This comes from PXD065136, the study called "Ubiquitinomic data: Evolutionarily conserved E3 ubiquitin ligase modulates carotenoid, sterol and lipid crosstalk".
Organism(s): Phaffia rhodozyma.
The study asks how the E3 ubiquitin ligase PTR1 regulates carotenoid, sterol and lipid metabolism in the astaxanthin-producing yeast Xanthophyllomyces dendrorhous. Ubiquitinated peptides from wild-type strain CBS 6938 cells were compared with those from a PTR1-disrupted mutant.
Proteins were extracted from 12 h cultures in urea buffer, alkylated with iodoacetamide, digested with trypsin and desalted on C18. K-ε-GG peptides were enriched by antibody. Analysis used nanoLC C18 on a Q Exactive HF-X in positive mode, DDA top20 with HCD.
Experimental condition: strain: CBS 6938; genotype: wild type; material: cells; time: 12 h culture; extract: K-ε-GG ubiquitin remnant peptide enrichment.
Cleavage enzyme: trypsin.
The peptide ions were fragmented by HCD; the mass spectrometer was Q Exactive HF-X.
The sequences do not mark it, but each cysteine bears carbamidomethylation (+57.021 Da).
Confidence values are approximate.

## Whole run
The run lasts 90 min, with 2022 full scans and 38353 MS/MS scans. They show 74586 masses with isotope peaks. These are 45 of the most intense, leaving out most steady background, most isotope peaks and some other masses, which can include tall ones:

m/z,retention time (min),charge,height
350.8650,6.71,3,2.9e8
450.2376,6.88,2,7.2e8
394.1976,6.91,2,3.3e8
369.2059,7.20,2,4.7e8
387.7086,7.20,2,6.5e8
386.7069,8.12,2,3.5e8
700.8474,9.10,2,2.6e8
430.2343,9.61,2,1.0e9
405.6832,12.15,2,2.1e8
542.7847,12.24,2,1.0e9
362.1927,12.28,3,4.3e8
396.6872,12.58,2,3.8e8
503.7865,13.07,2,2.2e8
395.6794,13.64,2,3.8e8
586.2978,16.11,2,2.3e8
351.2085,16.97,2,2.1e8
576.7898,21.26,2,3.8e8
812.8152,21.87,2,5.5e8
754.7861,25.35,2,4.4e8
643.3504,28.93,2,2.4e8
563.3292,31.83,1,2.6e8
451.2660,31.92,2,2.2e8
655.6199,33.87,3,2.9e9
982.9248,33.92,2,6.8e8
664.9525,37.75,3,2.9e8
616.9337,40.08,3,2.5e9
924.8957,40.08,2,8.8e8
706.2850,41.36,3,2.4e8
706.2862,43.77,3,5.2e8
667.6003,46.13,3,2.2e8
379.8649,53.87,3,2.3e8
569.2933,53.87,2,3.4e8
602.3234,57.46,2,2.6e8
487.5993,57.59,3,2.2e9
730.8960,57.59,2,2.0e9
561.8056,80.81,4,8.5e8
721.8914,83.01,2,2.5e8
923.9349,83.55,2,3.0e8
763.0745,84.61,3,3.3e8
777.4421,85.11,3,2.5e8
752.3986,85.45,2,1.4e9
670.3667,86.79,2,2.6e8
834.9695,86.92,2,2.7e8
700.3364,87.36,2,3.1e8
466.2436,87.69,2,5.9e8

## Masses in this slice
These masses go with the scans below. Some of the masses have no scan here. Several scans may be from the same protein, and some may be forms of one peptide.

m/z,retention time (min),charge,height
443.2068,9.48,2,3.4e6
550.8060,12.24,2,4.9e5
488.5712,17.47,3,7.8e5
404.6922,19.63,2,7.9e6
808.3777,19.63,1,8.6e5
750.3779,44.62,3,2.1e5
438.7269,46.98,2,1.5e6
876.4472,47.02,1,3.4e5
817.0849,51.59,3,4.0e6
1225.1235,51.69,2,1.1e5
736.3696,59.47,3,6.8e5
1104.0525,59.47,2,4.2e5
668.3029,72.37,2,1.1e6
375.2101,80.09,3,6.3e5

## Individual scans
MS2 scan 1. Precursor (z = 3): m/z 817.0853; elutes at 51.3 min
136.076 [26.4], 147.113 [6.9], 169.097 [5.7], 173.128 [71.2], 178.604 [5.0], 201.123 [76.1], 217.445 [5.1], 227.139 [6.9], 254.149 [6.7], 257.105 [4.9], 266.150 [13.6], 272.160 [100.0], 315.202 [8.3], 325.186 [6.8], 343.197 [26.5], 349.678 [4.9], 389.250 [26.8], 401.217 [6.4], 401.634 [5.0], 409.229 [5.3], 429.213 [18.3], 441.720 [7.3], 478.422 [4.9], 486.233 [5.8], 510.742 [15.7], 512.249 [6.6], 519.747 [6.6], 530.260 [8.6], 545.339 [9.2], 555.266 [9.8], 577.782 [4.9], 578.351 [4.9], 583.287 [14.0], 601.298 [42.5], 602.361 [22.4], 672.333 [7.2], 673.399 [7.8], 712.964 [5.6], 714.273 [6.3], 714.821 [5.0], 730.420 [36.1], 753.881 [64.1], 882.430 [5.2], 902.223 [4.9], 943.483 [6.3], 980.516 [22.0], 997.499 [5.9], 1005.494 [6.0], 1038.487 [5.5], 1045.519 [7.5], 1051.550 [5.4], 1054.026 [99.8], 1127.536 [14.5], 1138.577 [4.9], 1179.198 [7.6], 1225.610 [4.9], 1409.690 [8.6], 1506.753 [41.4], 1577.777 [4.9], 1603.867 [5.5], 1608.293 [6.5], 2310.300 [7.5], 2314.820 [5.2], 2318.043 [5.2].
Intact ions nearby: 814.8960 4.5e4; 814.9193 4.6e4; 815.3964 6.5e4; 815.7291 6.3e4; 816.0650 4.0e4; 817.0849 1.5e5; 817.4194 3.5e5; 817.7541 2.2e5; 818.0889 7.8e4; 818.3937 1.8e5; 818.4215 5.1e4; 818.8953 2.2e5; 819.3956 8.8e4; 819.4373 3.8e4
Leading candidate: TVAAPPAYTAPPSSSAYSGAGGVK(+114.04)K
Confidence in the match: very strong, 99%
Protein: Amphiphysin (A0A0F7SMS8, Phaffia rhodozyma)
Fragment assignments:
b3: 272.160
y21++: 1054.026
b2: 201.123
a2: 173.128
y15++: 753.881
internal PPAYTA: 601.298
y15: 1506.753
y7: 730.420
y2: 389.250
b4: 343.197
immonium Y: 136.076
y5: 602.361
y9: 980.516
internal PPAY: 429.213
internal APP: 266.150
y4: 545.339
internal PPAYT: 530.260
y14: 1409.690
a4: 315.202
y6: 673.399
y21-NH3++: 1045.519
y1: 147.113
b4-H2O: 325.186
b3-H2O: 254.149
b10: 943.483
y20++: 1005.494
internal AP: 169.097
y10: 1051.550
y8++: 409.229
y16: 1577.777
y12: 1225.610
y11: 1138.577

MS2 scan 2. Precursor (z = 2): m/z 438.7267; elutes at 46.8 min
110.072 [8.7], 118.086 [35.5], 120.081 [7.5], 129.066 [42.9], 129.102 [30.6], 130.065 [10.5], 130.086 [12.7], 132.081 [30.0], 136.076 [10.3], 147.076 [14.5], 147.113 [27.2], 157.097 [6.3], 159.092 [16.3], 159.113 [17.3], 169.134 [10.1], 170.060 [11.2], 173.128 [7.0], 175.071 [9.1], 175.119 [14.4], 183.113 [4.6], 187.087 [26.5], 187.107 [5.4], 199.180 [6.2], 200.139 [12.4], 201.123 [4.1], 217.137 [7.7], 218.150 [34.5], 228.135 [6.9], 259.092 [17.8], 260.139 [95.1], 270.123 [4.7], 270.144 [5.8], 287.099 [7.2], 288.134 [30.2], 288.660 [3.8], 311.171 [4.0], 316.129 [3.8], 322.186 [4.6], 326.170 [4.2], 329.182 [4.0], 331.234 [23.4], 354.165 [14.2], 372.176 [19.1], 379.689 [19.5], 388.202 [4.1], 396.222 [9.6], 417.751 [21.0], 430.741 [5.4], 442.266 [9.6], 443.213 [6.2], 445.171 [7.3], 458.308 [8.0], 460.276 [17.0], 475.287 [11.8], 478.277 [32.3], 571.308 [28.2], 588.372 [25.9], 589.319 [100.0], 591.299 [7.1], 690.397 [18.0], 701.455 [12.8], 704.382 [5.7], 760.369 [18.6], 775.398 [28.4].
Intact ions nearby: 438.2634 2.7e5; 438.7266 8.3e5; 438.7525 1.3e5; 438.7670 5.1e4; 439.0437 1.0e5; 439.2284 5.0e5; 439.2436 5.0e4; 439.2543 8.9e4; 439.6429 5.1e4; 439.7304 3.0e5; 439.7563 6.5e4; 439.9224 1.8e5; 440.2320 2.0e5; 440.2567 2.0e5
Leading candidate: TWEELAK
Confidence in the match: very strong, 99%
Protein: Casein kinase II subunit beta (A0A0F7SF38, Phaffia rhodozyma)
Fragment assignments:
y5: 589.319
a2: 260.139
y2: 218.150
y1-H2O: 129.102
b2: 288.134
y6: 775.398
y5-H2O: 571.308
y1: 147.113
y3: 331.234
y6-NH3++: 379.689
internal EEL: 372.176
internal EE: 259.092
y4: 460.276
immonium W: 159.092
internal EEL-H2O: 354.165
y1-NH3: 130.086
y2-H2O: 200.139
y4-H2O: 442.266
internal WEE: 445.171
internal EELA: 443.213
b2-H2O: 270.123
y2-NH3: 201.123
y6++: 388.202
internal WE: 316.129

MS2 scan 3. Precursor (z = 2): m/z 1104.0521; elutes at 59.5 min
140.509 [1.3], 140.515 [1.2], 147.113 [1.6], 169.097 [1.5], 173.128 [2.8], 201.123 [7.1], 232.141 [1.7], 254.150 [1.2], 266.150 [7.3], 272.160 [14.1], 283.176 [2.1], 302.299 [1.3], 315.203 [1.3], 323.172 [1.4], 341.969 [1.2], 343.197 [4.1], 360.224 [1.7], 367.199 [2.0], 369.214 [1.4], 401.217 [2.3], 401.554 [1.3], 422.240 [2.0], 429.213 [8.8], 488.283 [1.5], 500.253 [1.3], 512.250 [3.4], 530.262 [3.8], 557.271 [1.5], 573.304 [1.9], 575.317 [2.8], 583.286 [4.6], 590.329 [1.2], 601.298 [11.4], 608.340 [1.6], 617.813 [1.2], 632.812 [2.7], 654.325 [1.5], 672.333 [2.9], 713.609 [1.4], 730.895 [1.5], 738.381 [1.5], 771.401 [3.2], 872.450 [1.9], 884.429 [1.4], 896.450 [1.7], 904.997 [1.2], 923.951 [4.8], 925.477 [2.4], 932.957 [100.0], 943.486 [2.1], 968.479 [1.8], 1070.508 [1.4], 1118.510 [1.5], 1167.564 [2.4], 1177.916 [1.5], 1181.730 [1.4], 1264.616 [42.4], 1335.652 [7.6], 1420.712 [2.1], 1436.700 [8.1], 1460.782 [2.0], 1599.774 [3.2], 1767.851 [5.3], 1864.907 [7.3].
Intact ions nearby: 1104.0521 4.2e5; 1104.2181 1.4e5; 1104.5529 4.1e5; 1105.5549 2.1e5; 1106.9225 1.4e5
Relative to scan 1, the neutral mass is about 242.14 Da lighter. The peaks in common include that scan's b2, b3, b4, b10 and y1. Shifted by that mass: that scan's y5 to 360.224 (y4 here), y7 to 488.283 (y6 here), y9 to 738.381 (y8 here), y11 to 896.450 (y10 here), y14 to 1167.564 (y13 here).
Leading candidate: TVAAPPAYTAPPSSSAYSGAGGVK
Confidence in the match: very strong, 99%
Protein: Amphiphysin (A0A0F7SMS8, Phaffia rhodozyma)
Fragment assignments:
y20++: 932.957
y14: 1264.616
b3: 272.160
internal PPAYTA: 601.298
internal PPAY: 429.213
y16: 1436.700
y15: 1335.652
internal APP: 266.150
y20: 1864.907
b2: 201.123
y19: 1767.851
y20-H2O++: 923.951
b4: 343.197
internal PPAYT: 530.262
y17: 1599.774
b8: 771.401
y7: 575.317
a2: 173.128
y14++: 632.812
y13: 1167.564
b10-H2O: 925.477
b10: 943.486
b5-H2O: 422.240
internal TAPP: 367.199
b9: 872.450
y21++: 968.479
y10: 896.450
y4: 360.224
y1: 147.113
b7: 608.340
internal AP: 169.097
y8: 738.381
y6: 488.283
y19++: 884.429
y12: 1070.508
a4: 315.203
b7-H2O: 590.329
b3-H2O: 254.150

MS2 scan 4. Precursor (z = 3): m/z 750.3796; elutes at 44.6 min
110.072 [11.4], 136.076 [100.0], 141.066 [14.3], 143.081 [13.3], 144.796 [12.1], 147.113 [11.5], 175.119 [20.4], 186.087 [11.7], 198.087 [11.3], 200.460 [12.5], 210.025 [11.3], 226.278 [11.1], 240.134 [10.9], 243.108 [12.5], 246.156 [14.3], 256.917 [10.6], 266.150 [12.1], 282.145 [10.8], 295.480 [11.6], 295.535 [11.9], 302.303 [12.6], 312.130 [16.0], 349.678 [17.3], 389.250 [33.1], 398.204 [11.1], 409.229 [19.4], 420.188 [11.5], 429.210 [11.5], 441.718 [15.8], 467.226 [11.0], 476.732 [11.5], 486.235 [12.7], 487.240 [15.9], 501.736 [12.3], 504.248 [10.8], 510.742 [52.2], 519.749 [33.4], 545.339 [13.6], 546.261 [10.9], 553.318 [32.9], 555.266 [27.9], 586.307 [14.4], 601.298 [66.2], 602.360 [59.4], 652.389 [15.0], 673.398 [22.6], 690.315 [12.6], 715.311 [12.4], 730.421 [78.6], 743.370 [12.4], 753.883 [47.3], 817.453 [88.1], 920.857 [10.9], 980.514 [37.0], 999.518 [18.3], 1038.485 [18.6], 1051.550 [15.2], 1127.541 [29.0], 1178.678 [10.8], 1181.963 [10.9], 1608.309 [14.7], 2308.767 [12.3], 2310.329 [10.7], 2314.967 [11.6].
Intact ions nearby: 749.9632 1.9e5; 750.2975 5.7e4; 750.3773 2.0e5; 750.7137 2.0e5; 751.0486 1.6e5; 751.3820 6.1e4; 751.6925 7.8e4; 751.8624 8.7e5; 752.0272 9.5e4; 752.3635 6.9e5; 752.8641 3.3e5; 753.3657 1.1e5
Relative to scan 1, this peptide measures about 200.12 Da lighter. The peaks in common include that scan's y4, y5, y6, y7, y8++, y9, y10 and y15++. Shifted by that mass: that scan's b4 to 143.081 (b2 here), b10 to 743.370 (b8 here).
Leading candidate: AAPPAYTAPPSSSAYSGAGGVK(+114.04)K
Confidence in the match: strong, 90%
Other contenders: AAPPAYTAPPSSSAYSGAGGVKK(+114.04) (very weak, 5%)
The fragments leave the site open.
Protein: Amphiphysin (A0A0F7SMS8, Phaffia rhodozyma)
Fragment assignments for the leading candidate:
immonium Y: 136.076
y8: 817.453
y7: 730.421
internal PPAYTA: 601.298
y5: 602.360
y15++: 753.883
y9: 980.514
y2: 389.250
y6: 673.398
y8++: 409.229
y10: 1051.550
y4: 545.339
b2: 143.081
internal GAGG: 243.108
b8: 743.370
internal APP: 266.150
internal GAG: 186.087
internal PPAY: 429.210
y1: 147.113
b3: 240.134
internal PAYTA: 504.248
internal PPS: 282.145

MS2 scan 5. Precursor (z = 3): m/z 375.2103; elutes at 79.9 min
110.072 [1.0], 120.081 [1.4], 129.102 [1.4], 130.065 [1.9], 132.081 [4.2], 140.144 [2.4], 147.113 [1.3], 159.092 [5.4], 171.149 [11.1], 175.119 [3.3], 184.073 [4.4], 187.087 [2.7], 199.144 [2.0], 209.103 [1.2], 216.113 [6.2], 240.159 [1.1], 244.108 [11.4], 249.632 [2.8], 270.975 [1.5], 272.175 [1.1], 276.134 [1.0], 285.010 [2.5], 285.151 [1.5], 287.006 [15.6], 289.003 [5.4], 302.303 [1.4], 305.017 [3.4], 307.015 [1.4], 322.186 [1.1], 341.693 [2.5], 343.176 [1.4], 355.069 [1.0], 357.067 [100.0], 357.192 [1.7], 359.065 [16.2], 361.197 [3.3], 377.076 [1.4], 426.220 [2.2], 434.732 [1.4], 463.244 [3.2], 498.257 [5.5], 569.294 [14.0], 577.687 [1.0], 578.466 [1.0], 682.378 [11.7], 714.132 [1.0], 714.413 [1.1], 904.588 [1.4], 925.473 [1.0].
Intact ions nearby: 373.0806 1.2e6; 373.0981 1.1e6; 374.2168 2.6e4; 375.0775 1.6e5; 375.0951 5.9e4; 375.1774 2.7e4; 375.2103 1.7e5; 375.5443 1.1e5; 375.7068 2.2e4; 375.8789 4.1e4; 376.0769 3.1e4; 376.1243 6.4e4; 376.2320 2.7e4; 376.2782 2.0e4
Leading candidate: VVGWLAHWR
Confidence in the match: very strong, 99%
Protein: Citrate synthase (A0A0F7SS85, Phaffia rhodozyma)
Fragment assignments:
y4: 569.294
y5: 682.378
a2: 171.149
y3: 498.257
immonium W: 159.092
y1: 175.119
y2: 361.197
y7++: 463.244
y3++: 249.632
y5++: 341.693
y6-NH3++: 426.220
b2: 199.144
internal GWL: 357.192
y4++: 285.151
internal VGW: 343.176
y6++: 434.732
internal LAH: 322.186
immonium H: 110.072
y7: 925.473

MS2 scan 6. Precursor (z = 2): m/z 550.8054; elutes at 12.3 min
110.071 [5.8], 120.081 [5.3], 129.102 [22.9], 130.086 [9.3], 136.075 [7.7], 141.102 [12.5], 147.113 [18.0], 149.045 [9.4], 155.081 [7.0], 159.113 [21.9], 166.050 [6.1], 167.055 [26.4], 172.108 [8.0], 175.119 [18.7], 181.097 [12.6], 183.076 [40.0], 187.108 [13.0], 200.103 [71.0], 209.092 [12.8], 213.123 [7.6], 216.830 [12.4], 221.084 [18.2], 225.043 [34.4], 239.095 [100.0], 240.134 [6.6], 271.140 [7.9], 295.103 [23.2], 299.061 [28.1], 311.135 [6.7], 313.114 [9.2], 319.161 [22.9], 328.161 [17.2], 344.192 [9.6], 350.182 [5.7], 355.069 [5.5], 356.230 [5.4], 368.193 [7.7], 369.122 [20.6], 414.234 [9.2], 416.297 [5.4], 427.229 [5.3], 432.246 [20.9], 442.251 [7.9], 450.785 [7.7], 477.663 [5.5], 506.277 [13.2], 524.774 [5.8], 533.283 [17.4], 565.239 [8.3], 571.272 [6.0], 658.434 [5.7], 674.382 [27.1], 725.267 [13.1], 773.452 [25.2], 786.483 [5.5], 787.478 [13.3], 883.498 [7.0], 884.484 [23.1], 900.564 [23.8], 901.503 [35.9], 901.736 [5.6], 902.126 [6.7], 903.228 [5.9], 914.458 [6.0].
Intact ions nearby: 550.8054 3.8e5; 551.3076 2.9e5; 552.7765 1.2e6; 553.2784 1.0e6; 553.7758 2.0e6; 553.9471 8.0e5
Leading candidate: AQQVK(+114.04)LGDK
Confidence in the match: very strong, 99%
Protein: Citrate synthase (A0A0F7SS85, Phaffia rhodozyma)
Fragment assignments:
b2: 200.103
b2-NH3: 183.076
y7: 901.503
y5: 674.382
y6: 773.452
y7-NH3: 884.484
y1-H2O: 129.102
y3: 319.161
y4: 432.246
y1: 147.113
b3: 328.161
y1-NH3: 130.086
y4-H2O: 414.234
a2: 172.108
y7-H2O++: 442.251
y7-H2O: 883.498
b3-NH3: 311.135
b4: 427.229

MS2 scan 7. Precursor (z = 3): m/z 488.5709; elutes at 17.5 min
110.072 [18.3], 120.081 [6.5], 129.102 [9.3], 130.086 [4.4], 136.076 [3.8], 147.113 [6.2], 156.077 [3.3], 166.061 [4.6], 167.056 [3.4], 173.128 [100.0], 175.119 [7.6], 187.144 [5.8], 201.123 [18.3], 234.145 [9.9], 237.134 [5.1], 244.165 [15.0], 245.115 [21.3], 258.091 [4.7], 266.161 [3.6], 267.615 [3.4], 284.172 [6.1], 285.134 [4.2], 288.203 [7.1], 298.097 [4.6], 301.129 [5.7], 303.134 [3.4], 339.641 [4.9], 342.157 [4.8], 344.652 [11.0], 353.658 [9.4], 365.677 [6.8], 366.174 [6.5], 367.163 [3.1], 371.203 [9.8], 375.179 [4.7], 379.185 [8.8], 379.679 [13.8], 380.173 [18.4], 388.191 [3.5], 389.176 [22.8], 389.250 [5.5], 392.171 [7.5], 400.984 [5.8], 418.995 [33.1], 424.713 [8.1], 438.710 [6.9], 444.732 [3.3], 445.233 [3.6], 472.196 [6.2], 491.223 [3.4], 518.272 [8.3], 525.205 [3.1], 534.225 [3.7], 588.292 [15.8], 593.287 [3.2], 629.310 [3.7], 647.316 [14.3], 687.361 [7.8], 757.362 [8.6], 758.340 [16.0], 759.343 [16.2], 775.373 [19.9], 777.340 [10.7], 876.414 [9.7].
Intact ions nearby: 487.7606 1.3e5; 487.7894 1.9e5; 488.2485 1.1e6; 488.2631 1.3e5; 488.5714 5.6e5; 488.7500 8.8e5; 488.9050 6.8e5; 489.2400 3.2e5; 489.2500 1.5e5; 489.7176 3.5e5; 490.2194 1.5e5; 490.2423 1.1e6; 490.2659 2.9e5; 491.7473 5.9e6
Leading candidate: VHCHATAVVPCGR
Confidence in the match: very strong, 99%
Protein: Casein kinase II subunit beta (A0A0F7SF38, Phaffia rhodozyma)
Fragment assignments:
b7++: 389.176
y4++: 245.115
b7-H2O++: 380.173
immonium H: 110.072
y5: 588.292
b6-H2O++: 344.652
b7: 777.340
b8: 876.414
b6++: 353.658
y6: 687.361
y1: 175.119
y3: 392.171
b8++: 438.710
y4-NH3: 472.196
b2: 237.134
b4: 534.225
b4++: 267.615
b5++: 303.134
Apparently also in the isolation window: SLQEFHSK (2+), giving y1 147.113, b2 201.123, y2 234.145, y3 371.203, y4 518.272, y5 647.316, y6 775.373

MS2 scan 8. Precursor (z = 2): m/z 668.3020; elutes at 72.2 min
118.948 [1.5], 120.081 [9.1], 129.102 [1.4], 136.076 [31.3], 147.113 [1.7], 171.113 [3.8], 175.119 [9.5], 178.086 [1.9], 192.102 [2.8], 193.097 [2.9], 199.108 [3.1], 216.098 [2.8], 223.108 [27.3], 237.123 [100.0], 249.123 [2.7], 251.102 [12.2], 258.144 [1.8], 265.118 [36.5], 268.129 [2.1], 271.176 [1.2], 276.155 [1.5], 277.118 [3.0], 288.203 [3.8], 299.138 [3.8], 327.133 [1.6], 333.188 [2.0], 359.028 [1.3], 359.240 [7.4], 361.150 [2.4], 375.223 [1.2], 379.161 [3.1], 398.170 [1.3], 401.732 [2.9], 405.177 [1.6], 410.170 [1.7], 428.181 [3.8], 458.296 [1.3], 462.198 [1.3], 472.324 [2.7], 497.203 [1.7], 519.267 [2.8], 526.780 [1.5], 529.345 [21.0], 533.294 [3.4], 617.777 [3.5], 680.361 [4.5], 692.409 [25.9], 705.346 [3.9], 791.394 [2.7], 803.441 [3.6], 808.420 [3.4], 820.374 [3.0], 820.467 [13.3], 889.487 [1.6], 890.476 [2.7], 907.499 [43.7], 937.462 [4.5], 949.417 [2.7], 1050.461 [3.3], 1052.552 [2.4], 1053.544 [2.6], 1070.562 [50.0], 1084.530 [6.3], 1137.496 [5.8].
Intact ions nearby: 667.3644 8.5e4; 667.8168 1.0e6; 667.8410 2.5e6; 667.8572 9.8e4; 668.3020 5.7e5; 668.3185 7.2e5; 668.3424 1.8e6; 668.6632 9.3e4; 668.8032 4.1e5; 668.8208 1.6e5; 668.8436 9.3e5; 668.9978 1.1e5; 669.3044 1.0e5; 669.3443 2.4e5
Leading candidate: TPSTEDWWTGR
Confidence in the match: strong, 90%
Protein: Amphiphysin (A0A0F7SMS8, Phaffia rhodozyma)
Fragment assignments:
y1: 175.119
y9: 1137.496
y5: 705.346
a2: 171.113
y10++: 617.777
y8: 1050.461
b2: 199.108
y6: 820.374
y4: 519.267
y7: 949.417
b3-H2O: 268.129
y3: 333.188
a3: 258.144
Apparently also in the isolation window: SYFEQFGTVEK (2+), giving y1 147.113, b2 251.102, y2 276.155, y3 375.223, b3 398.170, y5 533.294, y6 680.361, y7 808.420, y8 937.462, y9 1084.530

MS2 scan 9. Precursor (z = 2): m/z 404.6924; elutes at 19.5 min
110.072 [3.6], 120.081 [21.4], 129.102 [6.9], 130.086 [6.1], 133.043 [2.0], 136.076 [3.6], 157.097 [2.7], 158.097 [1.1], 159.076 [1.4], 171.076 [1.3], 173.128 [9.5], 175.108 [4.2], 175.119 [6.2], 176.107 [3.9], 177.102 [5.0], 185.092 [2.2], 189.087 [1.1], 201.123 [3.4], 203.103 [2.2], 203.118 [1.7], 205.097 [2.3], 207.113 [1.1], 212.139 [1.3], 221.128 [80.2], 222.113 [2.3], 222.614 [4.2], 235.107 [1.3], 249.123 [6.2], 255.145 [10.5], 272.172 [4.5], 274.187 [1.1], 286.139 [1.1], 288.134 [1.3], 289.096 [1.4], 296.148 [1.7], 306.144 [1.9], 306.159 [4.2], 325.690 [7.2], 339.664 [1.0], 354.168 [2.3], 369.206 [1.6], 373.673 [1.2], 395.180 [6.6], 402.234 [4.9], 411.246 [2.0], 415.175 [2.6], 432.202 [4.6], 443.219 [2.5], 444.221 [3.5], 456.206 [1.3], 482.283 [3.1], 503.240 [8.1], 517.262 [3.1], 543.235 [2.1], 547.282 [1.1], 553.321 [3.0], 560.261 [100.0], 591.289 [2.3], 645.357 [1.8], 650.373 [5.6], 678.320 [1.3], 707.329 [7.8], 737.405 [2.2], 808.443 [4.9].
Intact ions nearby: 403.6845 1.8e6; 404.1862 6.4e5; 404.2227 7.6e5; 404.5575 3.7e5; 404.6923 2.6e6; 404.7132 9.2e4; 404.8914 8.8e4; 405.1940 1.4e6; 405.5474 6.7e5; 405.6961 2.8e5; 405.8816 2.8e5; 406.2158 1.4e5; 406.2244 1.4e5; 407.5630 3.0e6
Leading candidate: TFGACPR
Confidence in the match: very strong, 99%
Protein: Casein kinase II subunit beta (A0A0F7SF38, Phaffia rhodozyma)
Fragment assignments:
y5: 560.261
a2: 221.128
immonium F: 120.081
y2-NH3: 255.145
y4: 503.240
y6: 707.329
b2: 249.123
y1: 175.119
internal FG-CO: 177.102
y3: 432.202
y2: 272.172
y3-NH3: 415.175
y6++: 354.168
internal FG: 205.097
y5-NH3: 543.235
immonium C(cam): 133.043
b3: 306.144
internal GAC: 289.096
b3-H2O: 288.134

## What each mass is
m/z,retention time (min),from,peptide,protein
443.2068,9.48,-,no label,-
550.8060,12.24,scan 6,AQQVK(+114.04)LGDK,Citrate synthase (A0A0F7SS85)
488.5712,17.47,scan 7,VHCHATAVVPCGR,Casein kinase II subunit beta (A0A0F7SF38)
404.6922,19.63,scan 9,TFGACPR,Casein kinase II subunit beta (A0A0F7SF38)
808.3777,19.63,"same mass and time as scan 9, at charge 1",TFGACPR,Casein kinase II subunit beta (A0A0F7SF38)
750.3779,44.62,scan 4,AAPPAYTAPPSSSAYSGAGGVK(+114.04)K (site uncertain),Amphiphysin (A0A0F7SMS8)
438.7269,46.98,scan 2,TWEELAK,Casein kinase II subunit beta (A0A0F7SF38)
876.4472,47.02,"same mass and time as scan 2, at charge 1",TWEELAK,Casein kinase II subunit beta (A0A0F7SF38)
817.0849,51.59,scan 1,TVAAPPAYTAPPSSSAYSGAGGVK(+114.04)K,Amphiphysin (A0A0F7SMS8)
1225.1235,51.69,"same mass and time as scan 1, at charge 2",TVAAPPAYTAPPSSSAYSGAGGVK(+114.04)K,Amphiphysin (A0A0F7SMS8)
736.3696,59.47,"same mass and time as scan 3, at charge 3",TVAAPPAYTAPPSSSAYSGAGGVK,Amphiphysin (A0A0F7SMS8)
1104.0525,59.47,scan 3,TVAAPPAYTAPPSSSAYSGAGGVK,Amphiphysin (A0A0F7SMS8)
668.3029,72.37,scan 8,TPSTEDWWTGR,Amphiphysin (A0A0F7SMS8)
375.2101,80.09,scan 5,VVGWLAHWR,Citrate synthase (A0A0F7SS85)

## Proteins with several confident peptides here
- Scans 1, 3, 4 and 8: 4 peptides of Amphiphysin (A0A0F7SMS8, Phaffia rhodozyma). These scans cover residues 418-442 and 492-502 of its 518 residues.
- Scans 2, 7 and 9: 3 peptides of Casein kinase II subunit beta (A0A0F7SF38, Phaffia rhodozyma). These scans cover residues 123-142 and 272-278 of its 457 residues.
- Scans 5 and 6: 2 peptides of Citrate synthase (A0A0F7SS85, Phaffia rhodozyma). These scans cover residues 419-427 and 684-692 of its 777 residues.